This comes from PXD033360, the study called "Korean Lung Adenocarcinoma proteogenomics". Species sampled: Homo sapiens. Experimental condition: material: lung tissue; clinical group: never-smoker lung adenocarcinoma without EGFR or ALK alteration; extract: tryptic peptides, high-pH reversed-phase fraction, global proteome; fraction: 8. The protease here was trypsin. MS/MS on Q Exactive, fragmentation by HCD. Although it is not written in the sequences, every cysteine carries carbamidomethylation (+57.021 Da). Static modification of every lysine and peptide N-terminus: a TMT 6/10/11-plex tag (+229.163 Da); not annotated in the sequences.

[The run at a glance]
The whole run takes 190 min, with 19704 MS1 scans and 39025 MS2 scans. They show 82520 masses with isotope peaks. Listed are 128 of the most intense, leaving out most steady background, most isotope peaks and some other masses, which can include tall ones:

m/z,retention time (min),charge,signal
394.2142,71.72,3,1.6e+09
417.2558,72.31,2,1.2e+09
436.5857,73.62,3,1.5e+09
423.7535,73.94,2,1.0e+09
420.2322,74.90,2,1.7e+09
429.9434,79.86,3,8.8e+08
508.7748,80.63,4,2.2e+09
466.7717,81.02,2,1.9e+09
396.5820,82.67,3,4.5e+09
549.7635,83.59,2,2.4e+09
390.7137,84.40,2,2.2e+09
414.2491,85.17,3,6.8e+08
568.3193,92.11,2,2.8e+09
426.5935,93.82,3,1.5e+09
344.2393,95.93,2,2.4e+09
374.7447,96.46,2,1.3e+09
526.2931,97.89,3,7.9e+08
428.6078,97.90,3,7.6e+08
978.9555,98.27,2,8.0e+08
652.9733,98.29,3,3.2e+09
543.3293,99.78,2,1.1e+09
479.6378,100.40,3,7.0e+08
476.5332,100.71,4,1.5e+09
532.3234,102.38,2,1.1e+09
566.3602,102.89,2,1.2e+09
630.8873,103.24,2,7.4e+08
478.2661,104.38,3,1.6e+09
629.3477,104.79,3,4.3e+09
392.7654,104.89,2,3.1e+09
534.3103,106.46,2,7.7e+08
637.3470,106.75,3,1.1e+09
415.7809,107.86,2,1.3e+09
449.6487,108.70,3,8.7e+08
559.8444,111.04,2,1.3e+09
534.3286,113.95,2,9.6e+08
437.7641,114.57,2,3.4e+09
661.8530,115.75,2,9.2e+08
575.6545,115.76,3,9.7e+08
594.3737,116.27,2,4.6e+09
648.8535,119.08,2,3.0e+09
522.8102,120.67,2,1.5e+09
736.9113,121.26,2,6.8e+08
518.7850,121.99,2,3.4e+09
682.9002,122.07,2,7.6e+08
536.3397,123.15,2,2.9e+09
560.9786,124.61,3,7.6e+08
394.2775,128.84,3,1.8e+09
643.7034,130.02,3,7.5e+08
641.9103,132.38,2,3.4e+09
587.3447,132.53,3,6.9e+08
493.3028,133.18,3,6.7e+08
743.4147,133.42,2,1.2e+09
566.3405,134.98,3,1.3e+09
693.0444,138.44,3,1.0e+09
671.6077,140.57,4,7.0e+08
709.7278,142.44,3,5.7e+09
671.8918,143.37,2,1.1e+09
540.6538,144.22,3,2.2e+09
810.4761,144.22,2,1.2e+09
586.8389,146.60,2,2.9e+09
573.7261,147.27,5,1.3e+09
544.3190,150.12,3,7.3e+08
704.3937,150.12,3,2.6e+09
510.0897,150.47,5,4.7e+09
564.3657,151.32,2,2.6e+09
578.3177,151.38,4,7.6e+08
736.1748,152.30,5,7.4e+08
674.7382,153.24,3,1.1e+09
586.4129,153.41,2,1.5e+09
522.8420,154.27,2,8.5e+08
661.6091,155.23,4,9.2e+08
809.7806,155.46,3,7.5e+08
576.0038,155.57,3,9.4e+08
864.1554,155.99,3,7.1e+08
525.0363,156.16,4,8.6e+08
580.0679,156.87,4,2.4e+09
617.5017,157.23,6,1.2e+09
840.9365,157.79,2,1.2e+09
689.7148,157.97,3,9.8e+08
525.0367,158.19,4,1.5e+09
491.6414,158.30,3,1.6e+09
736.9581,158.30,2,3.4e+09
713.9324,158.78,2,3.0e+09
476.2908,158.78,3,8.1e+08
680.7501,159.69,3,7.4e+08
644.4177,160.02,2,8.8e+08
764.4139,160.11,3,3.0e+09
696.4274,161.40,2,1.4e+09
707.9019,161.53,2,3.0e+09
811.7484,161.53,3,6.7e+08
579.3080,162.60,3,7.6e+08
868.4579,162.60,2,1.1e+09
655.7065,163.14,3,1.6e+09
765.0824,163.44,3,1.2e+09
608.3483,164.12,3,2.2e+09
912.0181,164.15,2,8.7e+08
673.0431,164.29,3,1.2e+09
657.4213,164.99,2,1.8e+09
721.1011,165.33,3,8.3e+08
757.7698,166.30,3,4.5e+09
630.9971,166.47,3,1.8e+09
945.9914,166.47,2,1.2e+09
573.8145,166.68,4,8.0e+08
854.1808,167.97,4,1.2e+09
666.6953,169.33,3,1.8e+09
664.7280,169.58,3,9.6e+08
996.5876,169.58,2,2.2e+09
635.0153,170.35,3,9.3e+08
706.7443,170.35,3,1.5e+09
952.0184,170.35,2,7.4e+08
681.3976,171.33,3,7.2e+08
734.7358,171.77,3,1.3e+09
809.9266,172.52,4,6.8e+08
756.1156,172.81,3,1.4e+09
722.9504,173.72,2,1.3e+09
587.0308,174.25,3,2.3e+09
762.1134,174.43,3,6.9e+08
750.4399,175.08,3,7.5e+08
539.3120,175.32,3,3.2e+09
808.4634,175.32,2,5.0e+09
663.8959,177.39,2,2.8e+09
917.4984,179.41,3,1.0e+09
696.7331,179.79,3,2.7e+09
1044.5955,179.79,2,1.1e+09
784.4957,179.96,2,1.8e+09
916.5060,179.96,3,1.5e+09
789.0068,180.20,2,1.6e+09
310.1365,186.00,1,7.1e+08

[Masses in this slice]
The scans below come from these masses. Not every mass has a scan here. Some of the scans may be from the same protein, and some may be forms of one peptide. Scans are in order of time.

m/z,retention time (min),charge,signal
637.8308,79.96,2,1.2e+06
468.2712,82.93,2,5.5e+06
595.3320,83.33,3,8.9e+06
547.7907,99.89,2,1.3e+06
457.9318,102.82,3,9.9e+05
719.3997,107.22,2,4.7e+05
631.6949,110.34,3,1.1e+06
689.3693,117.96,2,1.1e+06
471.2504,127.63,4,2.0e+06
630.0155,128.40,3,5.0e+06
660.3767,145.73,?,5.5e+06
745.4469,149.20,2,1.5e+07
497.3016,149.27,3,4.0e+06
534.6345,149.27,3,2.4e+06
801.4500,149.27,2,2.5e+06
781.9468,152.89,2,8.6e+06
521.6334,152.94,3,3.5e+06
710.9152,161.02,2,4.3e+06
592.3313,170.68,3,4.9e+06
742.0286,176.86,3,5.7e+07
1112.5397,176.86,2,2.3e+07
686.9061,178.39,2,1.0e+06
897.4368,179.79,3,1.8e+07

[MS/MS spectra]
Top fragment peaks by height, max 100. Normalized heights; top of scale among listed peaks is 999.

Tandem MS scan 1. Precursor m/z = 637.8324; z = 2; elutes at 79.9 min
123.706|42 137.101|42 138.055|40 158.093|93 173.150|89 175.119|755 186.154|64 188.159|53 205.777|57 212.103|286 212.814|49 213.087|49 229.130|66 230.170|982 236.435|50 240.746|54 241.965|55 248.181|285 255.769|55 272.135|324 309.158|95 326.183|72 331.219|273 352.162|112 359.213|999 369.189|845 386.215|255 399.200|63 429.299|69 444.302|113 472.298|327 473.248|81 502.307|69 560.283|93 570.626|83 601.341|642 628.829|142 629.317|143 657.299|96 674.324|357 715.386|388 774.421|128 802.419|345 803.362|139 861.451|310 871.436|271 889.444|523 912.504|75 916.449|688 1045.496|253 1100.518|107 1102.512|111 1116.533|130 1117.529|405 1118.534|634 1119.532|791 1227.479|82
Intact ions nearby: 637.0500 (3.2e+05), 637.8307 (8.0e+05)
Annotation: 158.093 y1-NH3 | 175.119 y1 | 212.103 int(PN) | 230.170 cleaved tag | 272.135 y2-NH3 | 331.219 a1 | 359.213 b1 | 369.189 y3-NH3 | 386.215 y3 | 444.302 a2 | 472.298 b2 | 473.248 y4 | 560.283 y5 | 601.341 b3 | 628.829 precursor-H2O^2 | 629.317 precursor-NH3^2 | 657.299 y6-NH3 | 674.324 y6 | 715.386 b4 | 774.421 a5 | 802.419 b5 | 803.362 y7 | 861.451 a6 | 871.436 b6-H2O | 889.444 b6 | 916.449 y8
Top hit: EIENSSPNR
Match probability: 99%

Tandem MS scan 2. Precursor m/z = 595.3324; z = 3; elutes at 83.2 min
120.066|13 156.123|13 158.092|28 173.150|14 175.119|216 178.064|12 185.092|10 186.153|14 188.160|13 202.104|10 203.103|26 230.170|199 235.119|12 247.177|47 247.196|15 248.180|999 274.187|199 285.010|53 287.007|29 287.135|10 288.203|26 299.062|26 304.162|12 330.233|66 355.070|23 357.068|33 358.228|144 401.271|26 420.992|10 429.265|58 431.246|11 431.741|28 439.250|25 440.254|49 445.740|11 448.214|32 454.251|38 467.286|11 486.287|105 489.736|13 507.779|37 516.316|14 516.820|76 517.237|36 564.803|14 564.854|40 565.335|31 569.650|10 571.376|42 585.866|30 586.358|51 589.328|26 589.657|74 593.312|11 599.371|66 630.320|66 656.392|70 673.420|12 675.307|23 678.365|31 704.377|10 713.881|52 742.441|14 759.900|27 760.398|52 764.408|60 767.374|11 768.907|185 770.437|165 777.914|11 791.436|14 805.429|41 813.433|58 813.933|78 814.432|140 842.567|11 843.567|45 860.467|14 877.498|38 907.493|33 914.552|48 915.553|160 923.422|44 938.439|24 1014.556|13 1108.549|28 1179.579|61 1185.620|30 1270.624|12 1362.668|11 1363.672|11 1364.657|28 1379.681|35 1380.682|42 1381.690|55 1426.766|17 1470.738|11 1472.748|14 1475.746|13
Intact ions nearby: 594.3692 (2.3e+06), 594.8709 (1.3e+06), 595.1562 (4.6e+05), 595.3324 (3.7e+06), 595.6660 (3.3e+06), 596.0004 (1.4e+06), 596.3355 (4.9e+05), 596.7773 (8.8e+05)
Annotation: nothing assigned
Top hit: none found

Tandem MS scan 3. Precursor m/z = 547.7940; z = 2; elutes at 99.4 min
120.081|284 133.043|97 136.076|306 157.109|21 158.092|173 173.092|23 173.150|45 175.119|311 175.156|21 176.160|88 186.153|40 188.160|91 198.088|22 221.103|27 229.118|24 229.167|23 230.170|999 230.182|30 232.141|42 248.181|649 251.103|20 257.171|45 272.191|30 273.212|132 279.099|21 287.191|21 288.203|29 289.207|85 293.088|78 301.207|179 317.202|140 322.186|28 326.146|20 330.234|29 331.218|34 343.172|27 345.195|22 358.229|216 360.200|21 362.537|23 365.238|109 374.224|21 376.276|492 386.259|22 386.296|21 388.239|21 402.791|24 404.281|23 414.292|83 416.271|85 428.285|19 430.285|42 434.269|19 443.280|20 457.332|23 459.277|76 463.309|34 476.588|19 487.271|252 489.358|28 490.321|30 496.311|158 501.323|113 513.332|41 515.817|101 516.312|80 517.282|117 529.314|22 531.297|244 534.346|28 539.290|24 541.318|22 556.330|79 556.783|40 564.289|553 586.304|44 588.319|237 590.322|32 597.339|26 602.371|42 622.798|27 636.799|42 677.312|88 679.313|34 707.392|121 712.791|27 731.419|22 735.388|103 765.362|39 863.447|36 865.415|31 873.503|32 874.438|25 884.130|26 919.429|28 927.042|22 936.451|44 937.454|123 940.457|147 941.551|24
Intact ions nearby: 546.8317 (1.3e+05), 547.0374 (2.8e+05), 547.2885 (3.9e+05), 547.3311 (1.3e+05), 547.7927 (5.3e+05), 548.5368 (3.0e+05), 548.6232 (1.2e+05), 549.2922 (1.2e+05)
Annotation: 120.081 Imm-F | 157.109 y1-H2O | 158.092 y1-NH3 | 175.119 y1 | 230.170 cleaved tag | 232.141 y2 | 289.207 a1 | 317.202 b1 | 343.172 y3-NH3 | 360.200 y3 | 416.271 b2 | 531.297 b3 | 564.289 y5 | 588.319 b4 | 679.313 y6 | 707.392 a5 | 735.388 b5 | 863.447 b6
Top hit: SVDGFQGR
Match probability: 99%

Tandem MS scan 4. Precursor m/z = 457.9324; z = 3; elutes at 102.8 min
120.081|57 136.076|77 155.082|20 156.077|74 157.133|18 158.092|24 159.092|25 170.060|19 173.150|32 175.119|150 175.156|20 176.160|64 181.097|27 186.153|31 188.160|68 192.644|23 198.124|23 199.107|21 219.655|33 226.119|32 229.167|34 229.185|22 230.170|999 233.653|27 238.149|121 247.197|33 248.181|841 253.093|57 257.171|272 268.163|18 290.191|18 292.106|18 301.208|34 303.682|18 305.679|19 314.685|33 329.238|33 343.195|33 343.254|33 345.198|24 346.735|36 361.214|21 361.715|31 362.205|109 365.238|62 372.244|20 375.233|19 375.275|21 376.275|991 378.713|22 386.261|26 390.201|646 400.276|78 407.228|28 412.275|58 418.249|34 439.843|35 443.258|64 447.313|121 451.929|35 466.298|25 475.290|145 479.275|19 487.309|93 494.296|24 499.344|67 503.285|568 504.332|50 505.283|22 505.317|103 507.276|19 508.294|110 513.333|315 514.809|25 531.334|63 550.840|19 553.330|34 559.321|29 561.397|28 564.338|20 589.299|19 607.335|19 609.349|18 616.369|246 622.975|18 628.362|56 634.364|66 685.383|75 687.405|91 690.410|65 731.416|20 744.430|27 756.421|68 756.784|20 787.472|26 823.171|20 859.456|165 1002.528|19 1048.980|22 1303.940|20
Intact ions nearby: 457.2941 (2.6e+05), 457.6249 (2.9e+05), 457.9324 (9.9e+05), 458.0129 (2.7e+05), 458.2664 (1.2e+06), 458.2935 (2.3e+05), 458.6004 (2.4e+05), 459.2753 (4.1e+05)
Annotation: 230.170 cleaved tag | 253.093 int(DH) | 257.171 y2^2 | 305.679 y3-H2O^2 | 314.685 y3^2 | 343.195 y4^2 | 362.205 a1 | 376.275 y1 | 378.713 y5^2 | 390.201 b1 | 451.929 precursor-H2O^3 | 475.290 a2 | 503.285 b2 | 513.333 y2 | 616.369 b3 | 628.362 y3 | 685.383 y4 | 687.405 b4 | 744.430 b5 | 756.421 y5 | 859.456 b6
Top hit: CILAGDHK
Match probability: 99%

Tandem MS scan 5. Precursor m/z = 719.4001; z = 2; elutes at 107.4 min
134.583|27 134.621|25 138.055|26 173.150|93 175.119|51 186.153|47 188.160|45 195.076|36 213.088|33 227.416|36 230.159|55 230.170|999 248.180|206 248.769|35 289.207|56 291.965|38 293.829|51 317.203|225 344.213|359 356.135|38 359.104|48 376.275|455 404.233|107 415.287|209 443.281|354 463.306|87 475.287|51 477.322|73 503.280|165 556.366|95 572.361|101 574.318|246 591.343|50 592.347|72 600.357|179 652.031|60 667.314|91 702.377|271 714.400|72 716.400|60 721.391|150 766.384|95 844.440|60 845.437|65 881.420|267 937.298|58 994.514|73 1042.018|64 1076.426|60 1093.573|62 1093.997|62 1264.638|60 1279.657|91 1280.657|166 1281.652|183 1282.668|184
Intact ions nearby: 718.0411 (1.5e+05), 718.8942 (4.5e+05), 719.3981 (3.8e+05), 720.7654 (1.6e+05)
Annotation: 230.170 cleaved tag | 344.213 b1 | 376.275 y1 | 415.287 a2 | 443.281 b2 | 463.306 y2 | 556.366 b3 | 592.347 y3 | 716.400 b4 | 721.391 y4 | 845.437 b5 | 881.420 y5 | 994.514 y6 | 1093.573 y7
Top hit: NVICEESK selected as M+1
Match probability: 90%

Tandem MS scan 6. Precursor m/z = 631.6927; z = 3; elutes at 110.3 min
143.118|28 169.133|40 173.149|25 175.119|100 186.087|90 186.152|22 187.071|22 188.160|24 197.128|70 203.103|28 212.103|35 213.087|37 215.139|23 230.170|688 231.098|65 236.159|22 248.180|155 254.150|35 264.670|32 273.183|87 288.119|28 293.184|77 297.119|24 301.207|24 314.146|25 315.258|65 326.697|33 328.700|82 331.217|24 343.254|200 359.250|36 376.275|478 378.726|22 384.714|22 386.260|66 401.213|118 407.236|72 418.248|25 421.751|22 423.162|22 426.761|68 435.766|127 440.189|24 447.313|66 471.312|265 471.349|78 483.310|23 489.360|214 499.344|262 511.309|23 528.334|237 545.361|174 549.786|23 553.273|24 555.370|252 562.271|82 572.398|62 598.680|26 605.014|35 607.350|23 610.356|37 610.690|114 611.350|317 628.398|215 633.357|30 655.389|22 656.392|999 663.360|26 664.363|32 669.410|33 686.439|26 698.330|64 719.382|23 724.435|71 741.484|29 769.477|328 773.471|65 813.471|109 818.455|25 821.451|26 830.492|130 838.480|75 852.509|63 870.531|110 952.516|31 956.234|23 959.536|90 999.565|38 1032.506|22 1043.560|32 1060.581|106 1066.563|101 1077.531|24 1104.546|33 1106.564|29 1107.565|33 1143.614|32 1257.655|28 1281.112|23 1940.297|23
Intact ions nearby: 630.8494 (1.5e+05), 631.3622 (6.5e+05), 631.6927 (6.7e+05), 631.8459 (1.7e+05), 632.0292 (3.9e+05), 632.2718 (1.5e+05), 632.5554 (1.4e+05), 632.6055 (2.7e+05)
Annotation: 230.170 cleaved tag | 288.119 int(TEG) | 314.146 int(QGQ) | 315.258 a1 | 343.254 b1 | 359.250 y1-NH3 | 376.275 y1 | 471.312 b2 | 471.349 y2-H2O | 489.360 y2 | 511.309 b3-NH3 | 528.334 b3 | 572.398 y3-CH4SO | 610.356 precursor-CH4SO^3 | 628.398 a4 | 656.392 b4 | 686.439 y4-CH4SO | 741.484 a5 | 769.477 b5 | 773.471 y5-CH4SO | 830.492 y6-CH4SO | 852.509 b6-H2O | 870.531 b6 | 959.536 y7-CH4SO | 999.565 b7 | 1060.581 y8-CH4SO | 1106.564 y8-H2O | 1107.565 y8-H2O M+1 | 1143.614 b9 | 1257.655 b10
Top hit: LQGQITEGSNM(ox)IK
Match probability: 90%

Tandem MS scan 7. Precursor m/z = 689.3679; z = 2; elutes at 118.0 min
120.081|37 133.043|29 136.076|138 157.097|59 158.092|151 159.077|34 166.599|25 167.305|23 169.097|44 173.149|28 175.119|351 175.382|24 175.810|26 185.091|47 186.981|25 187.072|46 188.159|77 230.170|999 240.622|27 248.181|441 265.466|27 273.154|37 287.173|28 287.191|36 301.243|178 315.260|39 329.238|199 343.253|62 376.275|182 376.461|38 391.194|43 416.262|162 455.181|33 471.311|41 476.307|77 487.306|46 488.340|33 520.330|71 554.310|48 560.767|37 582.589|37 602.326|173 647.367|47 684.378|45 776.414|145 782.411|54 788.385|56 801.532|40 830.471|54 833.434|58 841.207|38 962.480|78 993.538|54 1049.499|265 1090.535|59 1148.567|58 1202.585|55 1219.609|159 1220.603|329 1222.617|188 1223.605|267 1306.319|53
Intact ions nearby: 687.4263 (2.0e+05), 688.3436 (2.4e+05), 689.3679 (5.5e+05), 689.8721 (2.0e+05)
Annotation: 120.081 Imm-F | 158.092 y1-NH3 | 175.119 y1 | 230.170 cleaved tag | 301.243 a1 | 329.238 b1 | 416.262 y3 | 476.307 b2 | 602.326 y5 | 647.367 b4 | 776.414 b5 | 788.385 y7 | 833.434 b6 | 962.480 b7 | 1049.499 y9 | 1090.535 b8
Top hit: VFNGEGEQIR
Match probability: 99%

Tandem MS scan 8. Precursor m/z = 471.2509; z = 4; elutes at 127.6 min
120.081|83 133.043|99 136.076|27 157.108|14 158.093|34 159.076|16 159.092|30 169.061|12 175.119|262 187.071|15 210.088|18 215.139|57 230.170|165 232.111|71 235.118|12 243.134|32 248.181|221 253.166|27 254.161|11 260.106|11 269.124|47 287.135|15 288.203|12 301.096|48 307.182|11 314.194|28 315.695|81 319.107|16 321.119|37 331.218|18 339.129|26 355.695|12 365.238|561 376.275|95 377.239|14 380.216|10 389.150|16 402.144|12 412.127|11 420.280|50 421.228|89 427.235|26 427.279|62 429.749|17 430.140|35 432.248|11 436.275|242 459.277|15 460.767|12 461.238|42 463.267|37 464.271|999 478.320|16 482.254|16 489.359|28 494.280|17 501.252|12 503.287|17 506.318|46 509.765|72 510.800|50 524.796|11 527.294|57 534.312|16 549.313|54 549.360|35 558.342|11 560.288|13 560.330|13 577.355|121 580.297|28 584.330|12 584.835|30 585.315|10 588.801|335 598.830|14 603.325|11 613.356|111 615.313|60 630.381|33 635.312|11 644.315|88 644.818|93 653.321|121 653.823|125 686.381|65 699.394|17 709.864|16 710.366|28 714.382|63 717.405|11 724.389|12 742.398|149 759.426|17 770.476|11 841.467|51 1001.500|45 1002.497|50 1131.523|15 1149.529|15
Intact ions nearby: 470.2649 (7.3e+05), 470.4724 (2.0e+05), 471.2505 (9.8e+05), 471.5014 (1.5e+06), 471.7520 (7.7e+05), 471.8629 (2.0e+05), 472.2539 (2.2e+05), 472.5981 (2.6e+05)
Annotation: 133.043 Imm-C(cam) | 136.076 Imm-Y | 157.108 y1-H2O | 158.093 y1-NH3 | 159.076 int(GT) | 159.092 Imm-W | 169.061 int(EG-H2O) | 175.119 y1 | 187.071 int(EG) | 215.139 int(LE-CO) | 230.170 cleaved tag | 232.111 int(CV-CO) | 243.134 int(LE) | 260.106 int(CV) | 301.096 int(GTC-H2O) | 307.182 y4-NH3^2 | 314.194 y2-NH3 | 315.695 y4^2 | 319.107 int(GTC) | 331.218 y2 | 380.216 y5^2 | 389.150 int(CVE) | 427.279 y3-NH3 | 429.749 y6^2 | 436.275 a2 | 464.271 b2 | 501.252 y7-NH3^2 | 509.765 y7^2 | 549.360 a3 | 560.288 y8^2 | 577.355 b3 | 585.315 int(EWLR) | 588.801 y9^2 | 613.356 y4-NH3 | 630.381 y4 | 644.315 y10-H2O^2 | 644.818 y10-H2O^2 M+1 | 653.321 y10^2 | 653.823 y10^2 M+1 | 709.864 y11^2 | 742.398 y5-NH3 | 759.426 y5 | 841.467 y6-NH3 | 1001.500 y7-NH3 | 1002.497 y7-NH3 M+1
Top hit: AYLEGTCVEWLRR
Match probability: 99%

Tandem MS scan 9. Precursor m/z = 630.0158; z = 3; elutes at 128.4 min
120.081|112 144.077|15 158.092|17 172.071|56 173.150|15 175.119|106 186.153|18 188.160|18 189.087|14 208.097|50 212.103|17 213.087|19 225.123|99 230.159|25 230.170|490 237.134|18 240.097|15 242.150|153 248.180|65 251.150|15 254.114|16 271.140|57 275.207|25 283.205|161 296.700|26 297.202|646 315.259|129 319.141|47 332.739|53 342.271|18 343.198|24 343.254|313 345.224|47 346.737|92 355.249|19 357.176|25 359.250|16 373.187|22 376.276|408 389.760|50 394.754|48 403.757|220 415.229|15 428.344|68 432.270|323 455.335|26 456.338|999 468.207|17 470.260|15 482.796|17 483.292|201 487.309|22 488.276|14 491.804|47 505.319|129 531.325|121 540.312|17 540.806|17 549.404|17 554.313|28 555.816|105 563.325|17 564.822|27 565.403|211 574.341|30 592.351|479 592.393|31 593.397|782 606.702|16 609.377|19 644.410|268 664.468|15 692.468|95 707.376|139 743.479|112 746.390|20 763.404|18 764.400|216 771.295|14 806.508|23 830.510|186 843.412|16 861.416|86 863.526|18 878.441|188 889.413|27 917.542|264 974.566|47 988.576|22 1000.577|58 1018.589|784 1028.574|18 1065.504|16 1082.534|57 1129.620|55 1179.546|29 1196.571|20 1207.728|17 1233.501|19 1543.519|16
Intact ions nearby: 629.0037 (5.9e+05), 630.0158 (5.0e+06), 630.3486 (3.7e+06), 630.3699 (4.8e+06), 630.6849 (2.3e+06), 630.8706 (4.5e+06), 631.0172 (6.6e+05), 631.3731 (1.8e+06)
Annotation: 120.081 Imm-F | 144.077 int(NG-CO) | 172.071 int(NG) | 230.170 cleaved tag | 237.134 int(HV) | 251.150 int(LH) | 271.140 int(VNG) | 297.202 b3^2 | 315.259 a1 | 319.141 int(NGF) | 343.254 b1 | 346.737 b4^2 | 359.250 y1-NH3 | 376.276 y1 | 394.754 b5-H2O^2 | 403.757 b5^2 | 428.344 a2 | 432.270 b6^2 | 456.338 b2 | 487.309 y2-H2O | 505.319 y2 | 554.313 b8-NH3^2 | 565.403 a3 | 574.341 y3-H2O | 592.351 y3 | 593.397 b3 | 664.468 a4 | 692.468 b4 | 707.376 y4 | 746.390 y5-H2O | 764.400 y5 | 806.508 b5 | 861.416 y6-NH3 | 863.526 b6 | 878.441 y6 | 1065.504 y8-NH3 | 1082.534 y8 | 1179.546 y9-NH3 | 1196.571 y9
Top hit: ILHVNGFNGDSEK
Match probability: 99%

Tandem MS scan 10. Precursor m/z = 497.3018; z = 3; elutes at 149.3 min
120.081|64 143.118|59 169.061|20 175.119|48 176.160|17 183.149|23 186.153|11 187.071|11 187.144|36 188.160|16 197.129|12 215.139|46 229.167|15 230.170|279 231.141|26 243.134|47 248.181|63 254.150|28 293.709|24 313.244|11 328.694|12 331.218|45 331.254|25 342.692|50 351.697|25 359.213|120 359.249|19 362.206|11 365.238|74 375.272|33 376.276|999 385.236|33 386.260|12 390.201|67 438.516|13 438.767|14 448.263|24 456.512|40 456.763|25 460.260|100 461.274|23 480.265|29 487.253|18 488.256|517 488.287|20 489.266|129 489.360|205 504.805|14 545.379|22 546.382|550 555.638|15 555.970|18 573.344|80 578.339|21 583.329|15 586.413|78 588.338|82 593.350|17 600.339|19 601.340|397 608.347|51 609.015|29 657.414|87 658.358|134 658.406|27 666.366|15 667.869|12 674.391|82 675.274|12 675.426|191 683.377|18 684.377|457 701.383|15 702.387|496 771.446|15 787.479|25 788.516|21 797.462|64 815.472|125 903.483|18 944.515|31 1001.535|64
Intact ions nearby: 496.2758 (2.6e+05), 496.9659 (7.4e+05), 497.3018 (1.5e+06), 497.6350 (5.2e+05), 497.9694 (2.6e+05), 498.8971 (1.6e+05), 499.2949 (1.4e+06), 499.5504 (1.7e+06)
Annotation: 169.061 int(EG-H2O) | 187.071 int(EG) | 187.144 int(LT-CO) | 197.129 int(LT-H2O) | 215.139 int(LT) | 230.170 cleaved tag | 243.134 int(EL) | 331.218 a1 | 359.213 b1 | 359.249 y1-NH3 | 376.276 y1 | 460.260 a2 | 488.256 b2 | 489.360 y2 | 546.382 y3 | 573.344 a3 | 583.329 b3-H2O | 601.340 b3 | 657.414 y4-H2O | 674.391 a4 | 675.426 y4 | 684.377 b4-H2O | 702.387 b4 | 787.479 a5 | 788.516 y5 | 797.462 b5-H2O | 815.472 b5 | 944.515 b6 | 1001.535 b7
Top hit: EELTLEGIK
Match probability: 99%

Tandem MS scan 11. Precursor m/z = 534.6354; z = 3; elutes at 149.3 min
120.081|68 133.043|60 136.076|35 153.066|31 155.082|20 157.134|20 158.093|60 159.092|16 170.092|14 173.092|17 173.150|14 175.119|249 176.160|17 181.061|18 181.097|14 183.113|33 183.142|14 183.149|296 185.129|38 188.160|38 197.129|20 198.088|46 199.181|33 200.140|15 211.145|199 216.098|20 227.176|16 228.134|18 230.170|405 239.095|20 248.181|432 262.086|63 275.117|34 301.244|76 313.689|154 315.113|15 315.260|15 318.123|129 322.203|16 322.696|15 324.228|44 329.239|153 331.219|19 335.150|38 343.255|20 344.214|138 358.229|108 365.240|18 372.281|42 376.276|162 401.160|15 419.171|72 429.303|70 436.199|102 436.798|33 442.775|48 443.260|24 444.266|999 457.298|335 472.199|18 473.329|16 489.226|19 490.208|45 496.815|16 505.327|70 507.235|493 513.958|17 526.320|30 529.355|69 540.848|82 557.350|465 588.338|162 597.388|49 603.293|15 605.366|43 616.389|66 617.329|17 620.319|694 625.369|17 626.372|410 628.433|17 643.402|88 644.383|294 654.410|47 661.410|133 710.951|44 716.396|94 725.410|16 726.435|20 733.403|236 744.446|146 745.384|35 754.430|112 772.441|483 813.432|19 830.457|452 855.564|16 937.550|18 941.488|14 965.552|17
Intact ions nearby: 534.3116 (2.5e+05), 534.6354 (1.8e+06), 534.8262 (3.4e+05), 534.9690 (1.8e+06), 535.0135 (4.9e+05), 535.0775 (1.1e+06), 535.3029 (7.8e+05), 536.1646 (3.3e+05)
Annotation: 133.043 Imm-C(cam) | 155.082 int(AT-H2O) | 157.134 int(IA-CO) | 158.093 y1-NH3 | 173.092 int(AT) | 175.119 y1 | 183.149 int(PL-CO) | 185.129 int(IA) | 198.088 int(SQ-H2O) | 199.181 int(LI-CO) | 211.145 int(PL) | 216.098 int(SQ) | 227.176 int(LI) | 230.170 cleaved tag | 262.086 int(TC) | 301.244 a1 | 318.123 y2-NH3 | 324.228 int(PLI) | 329.239 b1 | 335.150 y2 | 419.171 y3-NH3 | 436.199 y3 | 444.266 b2 | 489.226 y4-H2O | 490.208 y4-NH3 | 507.235 y4 | 529.355 a3 | 557.350 b3 | 603.293 y5-NH3 | 616.389 a4 | 620.319 y5 | 626.372 b4-H2O | 644.383 b4 | 733.403 y6 | 744.446 a5 | 754.430 b5-H2O | 772.441 b5 | 813.432 y7-NH3 | 830.457 y7 | 941.488 y8-NH3 | 965.552 b7-NH3
Top hit: VDLSQPLIATCR
Match probability: 99%

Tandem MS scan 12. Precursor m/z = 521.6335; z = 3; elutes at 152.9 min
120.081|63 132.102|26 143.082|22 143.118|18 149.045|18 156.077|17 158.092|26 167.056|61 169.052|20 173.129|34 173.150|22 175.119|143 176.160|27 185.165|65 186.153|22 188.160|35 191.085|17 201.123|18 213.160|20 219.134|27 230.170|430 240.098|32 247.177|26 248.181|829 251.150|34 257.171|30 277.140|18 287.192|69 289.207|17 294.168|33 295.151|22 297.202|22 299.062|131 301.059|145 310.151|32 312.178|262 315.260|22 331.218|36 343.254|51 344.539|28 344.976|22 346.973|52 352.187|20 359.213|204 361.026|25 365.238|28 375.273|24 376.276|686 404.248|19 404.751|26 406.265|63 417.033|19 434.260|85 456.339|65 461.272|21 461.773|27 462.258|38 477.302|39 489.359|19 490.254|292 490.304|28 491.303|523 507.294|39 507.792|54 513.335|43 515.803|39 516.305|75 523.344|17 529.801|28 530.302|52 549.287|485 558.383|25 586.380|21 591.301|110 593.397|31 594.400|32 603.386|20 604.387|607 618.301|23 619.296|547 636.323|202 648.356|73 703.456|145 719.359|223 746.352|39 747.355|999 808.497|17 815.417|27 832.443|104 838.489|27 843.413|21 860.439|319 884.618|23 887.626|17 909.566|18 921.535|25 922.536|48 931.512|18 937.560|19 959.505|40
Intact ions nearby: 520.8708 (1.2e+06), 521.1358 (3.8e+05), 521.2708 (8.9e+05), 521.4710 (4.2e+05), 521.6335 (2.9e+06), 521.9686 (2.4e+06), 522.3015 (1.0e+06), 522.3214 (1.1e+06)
Annotation: 185.165 int(LV-CO) | 213.160 int(LV) | 230.170 cleaved tag | 331.218 a1 | 359.213 b1 | 376.276 y1 | 462.258 a2 | 490.254 b2 | 491.303 y2 | 586.380 y3-H2O | 591.301 a3 | 604.387 y3 | 619.296 b3 | 703.456 y4 | 719.359 a4 | 747.355 b4 | 832.443 a5 | 843.413 b5-NH3 | 860.439 b5 | 931.512 a6 | 959.505 b6
Top hit: EMEQLVLDK
Match probability: 99%

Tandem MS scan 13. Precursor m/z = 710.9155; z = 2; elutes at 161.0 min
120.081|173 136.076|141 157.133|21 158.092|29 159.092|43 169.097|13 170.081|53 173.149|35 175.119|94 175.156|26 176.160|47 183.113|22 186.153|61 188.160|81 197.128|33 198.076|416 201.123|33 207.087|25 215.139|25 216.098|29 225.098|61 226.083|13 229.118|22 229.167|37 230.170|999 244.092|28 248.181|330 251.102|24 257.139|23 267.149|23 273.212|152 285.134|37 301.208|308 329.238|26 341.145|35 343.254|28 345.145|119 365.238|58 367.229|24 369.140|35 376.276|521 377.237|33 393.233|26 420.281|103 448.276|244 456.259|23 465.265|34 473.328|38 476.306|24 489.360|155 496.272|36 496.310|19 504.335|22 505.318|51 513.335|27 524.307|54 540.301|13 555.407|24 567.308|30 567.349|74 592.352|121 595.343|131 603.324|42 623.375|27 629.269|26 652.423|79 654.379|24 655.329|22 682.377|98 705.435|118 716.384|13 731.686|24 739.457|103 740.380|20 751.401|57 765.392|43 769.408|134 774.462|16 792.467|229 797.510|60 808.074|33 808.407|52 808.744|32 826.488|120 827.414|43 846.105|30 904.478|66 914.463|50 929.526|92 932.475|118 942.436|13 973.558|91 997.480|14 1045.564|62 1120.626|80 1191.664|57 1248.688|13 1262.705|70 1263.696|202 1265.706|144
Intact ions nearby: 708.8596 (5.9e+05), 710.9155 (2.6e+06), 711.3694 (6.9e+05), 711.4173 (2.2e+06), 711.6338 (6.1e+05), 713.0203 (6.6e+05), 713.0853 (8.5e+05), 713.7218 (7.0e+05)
Annotation: 120.081 Imm-F | 136.076 Imm-Y | 230.170 cleaved tag | 273.212 a1 | 301.208 b1 | 376.276 y1 | 420.281 a2 | 448.276 b2 | 489.360 y2 | 567.349 a3 | 595.343 b3 | 652.423 y3 | 654.379 a4 | 682.377 b4 | 739.457 y4 | 751.401 b5-H2O | 769.408 b5 | 826.488 y5 | 904.478 a6 | 914.463 b6-H2O | 932.475 b6 | 973.558 y6 | 1045.564 b7 | 1120.626 y7
Top hit: AFFSSYLK
Match probability: 99%

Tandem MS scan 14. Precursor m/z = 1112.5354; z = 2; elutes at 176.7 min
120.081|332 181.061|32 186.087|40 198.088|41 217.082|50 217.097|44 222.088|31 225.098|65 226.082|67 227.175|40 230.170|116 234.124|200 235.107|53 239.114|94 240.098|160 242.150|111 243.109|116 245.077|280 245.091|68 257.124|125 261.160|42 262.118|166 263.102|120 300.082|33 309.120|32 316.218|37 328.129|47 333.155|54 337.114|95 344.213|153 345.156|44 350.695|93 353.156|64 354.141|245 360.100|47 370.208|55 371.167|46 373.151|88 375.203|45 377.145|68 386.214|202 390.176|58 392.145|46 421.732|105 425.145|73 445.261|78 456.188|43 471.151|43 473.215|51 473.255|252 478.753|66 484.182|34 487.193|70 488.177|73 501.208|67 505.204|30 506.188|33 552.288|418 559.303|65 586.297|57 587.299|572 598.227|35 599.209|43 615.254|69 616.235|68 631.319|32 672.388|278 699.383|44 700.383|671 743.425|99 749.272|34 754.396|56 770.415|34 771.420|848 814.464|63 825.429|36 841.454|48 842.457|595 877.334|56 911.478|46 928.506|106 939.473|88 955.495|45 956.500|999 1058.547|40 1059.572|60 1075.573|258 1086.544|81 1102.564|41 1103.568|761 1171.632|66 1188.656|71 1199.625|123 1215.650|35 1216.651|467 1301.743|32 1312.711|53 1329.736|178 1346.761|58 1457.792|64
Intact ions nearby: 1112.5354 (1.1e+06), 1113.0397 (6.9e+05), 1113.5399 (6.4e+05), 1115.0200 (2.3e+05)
Annotation: 120.081 Imm-F | 186.087 int(AN) | 227.175 int(LL) | 230.170 cleaved tag | 234.124 int(NF-CO) | 235.107 int(FD-CO) | 242.150 int(LQ) | 243.109 int(QN) | 245.077 y2-H2O | 257.124 int(QQ) | 261.160 int(FL) | 262.118 int(NF) | 263.102 int(FD) | 316.218 a1 | 333.155 int(ANF) | 344.213 b1 | 360.100 y3-H2O | 370.208 int(LQQ) | 371.167 int(QQN) | 375.203 int(NFL) | 377.145 int(NFD) | 390.176 int(QNF) | 392.145 int(FDE) | 445.261 a2 | 473.255 b2 | 505.204 int(QNFD) | 506.188 int(NFDE) | 559.303 a3 | 587.299 b3 | 672.388 a4 | 700.383 b4 | 743.425 a5 | 749.272 y6-H2O | 754.396 b5-NH3 | 771.420 b5 | 814.464 a6 | 825.429 b6-NH3 | 842.457 b6 | 877.334 y7-H2O | 928.506 a7 | 939.473 b7-NH3 | 956.500 b7 | 1075.573 a8 | 1086.544 b8-NH3 | 1103.568 b8 | 1188.656 a9 | 1199.625 b9-NH3 | 1216.651 b9 | 1301.743 a10 | 1312.711 b10-NH3 | 1329.736 b10 | 1457.792 b11
Top hit: NENLAANFLLQQNFDED
Match probability: 99%

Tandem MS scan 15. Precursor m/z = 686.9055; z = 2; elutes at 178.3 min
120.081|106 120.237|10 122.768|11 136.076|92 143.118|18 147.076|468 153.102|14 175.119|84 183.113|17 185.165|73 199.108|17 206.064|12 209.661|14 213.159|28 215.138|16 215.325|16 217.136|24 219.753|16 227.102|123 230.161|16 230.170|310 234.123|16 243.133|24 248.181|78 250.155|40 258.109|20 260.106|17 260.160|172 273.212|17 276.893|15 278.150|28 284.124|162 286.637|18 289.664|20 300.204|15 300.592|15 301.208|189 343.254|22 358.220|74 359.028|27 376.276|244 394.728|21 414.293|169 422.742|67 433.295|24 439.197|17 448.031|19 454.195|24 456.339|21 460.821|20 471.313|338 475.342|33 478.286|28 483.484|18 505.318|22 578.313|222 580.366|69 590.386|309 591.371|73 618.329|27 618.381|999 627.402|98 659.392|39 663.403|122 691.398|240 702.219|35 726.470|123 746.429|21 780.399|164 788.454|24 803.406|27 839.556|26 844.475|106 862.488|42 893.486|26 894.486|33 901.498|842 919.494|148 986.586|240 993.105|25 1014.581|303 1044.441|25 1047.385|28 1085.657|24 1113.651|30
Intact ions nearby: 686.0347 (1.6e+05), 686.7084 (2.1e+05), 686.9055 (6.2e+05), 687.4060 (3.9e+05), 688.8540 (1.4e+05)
Annotation: 120.081 Imm-F | 147.076 y1 | 185.165 int(LV-CO) | 199.108 int(PE-CO) | 213.159 int(LV) | 227.102 int(PE) | 230.170 cleaved tag | 243.133 y2-NH3 | 260.160 y2 | 273.212 a1 | 284.124 int(PEG) | 301.208 b1 | 414.293 b2 | 471.313 b3 | 590.386 a4 | 618.381 b4 | 844.475 b6 | 901.498 b7 | 986.586 a8 | 1014.581 b8 | 1085.657 a9 | 1113.651 b9
Top hit: ALGFPEGLVIQ
Match probability: 99%

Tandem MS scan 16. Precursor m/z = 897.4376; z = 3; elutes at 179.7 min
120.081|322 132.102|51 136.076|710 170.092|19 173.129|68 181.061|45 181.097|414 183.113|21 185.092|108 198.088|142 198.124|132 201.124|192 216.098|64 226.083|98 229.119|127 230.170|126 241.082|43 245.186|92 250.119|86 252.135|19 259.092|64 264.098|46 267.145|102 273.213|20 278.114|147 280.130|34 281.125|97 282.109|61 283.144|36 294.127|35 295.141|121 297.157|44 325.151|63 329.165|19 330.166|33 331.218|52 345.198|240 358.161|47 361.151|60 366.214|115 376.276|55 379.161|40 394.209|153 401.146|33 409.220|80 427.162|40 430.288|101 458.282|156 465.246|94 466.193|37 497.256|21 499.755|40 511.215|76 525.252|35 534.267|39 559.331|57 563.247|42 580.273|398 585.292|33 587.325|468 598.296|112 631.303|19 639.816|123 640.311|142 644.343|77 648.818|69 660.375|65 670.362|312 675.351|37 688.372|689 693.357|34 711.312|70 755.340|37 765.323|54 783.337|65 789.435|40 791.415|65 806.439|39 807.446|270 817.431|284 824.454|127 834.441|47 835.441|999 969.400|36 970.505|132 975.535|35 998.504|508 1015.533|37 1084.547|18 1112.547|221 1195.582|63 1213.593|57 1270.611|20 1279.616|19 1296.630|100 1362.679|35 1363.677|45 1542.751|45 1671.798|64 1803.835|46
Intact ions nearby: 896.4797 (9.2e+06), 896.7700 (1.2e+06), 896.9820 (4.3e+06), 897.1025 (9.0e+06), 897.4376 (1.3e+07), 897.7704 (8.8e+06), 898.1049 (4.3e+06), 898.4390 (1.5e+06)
Annotation: 120.081 Imm-F | 132.102 y1 | 136.076 Imm-Y | 173.129 int(TV-CO) | 183.113 int(TV-H2O) | 198.088 int(NT-H2O) | 201.124 int(TV) | 216.098 int(NT) | 229.119 int(VE) | 230.170 cleaved tag | 241.082 int(EE-H2O) | 245.186 y2 | 250.119 int(YN-CO) | 259.092 int(EE) | 278.114 int(YN) | 330.166 int(TVE) | 345.198 b1 | 358.161 int(VEE) | 361.151 int(YNT-H2O) | 379.161 int(YNT) | 430.288 a2 | 458.282 b2 | 559.331 a3 | 587.325 b3 | 660.375 a4 | 670.362 b4-H2O | 688.372 b4 | 807.446 a5 | 817.431 b5-H2O | 835.441 b5 | 970.505 a6 | 998.504 b6 | 1084.547 a7 | 1112.547 b7 | 1195.582 b8-H2O | 1213.593 b8 | 1296.630 b9-H2O | 1542.751 b11 | 1671.798 b12
Top hit: DIETFYNTTVEEM(ox)PMNVADLI
Match probability: 60%
Close rivals: DIETFYNTTVEEMPM(ox)NVADLI - 30%

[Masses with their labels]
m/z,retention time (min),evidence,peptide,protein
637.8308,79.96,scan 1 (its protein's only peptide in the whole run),EIENSSPNR,TUT4 (rests on one peptide)
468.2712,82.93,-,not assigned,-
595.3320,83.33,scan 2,not assigned,-
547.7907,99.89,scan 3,SVDGFQGR,IGHMBP2
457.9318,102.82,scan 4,CILAGDHK,IGHMBP2
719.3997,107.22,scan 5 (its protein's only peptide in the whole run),NVICEESK selected as M+1,TUT4 (rests on one peptide)
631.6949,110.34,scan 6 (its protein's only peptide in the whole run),LQGQITEGSNM(ox)IK,KAT7 (rests on one peptide)
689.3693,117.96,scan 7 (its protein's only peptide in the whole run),VFNGEGEQIR,IKZF2 (rests on one peptide)
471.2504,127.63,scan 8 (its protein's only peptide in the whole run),AYLEGTCVEWLRR,HLA-C (rests on one peptide)
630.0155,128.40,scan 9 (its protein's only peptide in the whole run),ILHVNGFNGDSEK,GNAS (rests on one peptide)
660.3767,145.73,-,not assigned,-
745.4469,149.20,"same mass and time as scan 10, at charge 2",EELTLEGIK,EIF4A2
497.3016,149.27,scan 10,EELTLEGIK,EIF4A2
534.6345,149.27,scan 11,VDLSQPLIATCR,TST
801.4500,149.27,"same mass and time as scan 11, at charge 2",VDLSQPLIATCR,TST
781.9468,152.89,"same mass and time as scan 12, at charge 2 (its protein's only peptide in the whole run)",EMEQLVLDK,SYAP1 (rests on one peptide)
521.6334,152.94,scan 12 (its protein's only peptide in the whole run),EMEQLVLDK,SYAP1 (rests on one peptide)
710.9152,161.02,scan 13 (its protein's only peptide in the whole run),AFFSSYLK,QSOX2 (rests on one peptide)
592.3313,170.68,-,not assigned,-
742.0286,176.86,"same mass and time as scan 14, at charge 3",NENLAANFLLQQNFDED,RAD23B
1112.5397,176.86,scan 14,NENLAANFLLQQNFDED,RAD23B
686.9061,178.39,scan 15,ALGFPEGLVIQ,RAD23B
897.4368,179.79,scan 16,DIETFYNTTVEEM(ox)PMNVADLI (site uncertain),EIF4A2

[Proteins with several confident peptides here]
- Scans 1 and 5: 2 peptides of Terminal uridylyltransferase 4 (TUT4, Q5TAX3). These scans cover residues 17-24 and 44-52 of its 1644 residues.
- Scans 3 and 4: 2 peptides of DNA-binding protein SMUBP-2 (IGHMBP2, P38935). These scans cover residues 395-402 and 563-570 of its 993 residues.
- Scans 10 and 16: 2 peptides of Eukaryotic initiation factor 4A-II (EIF4A2, Q14240). These scans cover residues 240-248 and 387-407 of its 407 residues.
- Scans 14 and 15: 2 peptides of UV excision repair protein RAD23 homolog B (RAD23B, P54727). These scans cover residues 375-385 and 393-409 of its 409 residues.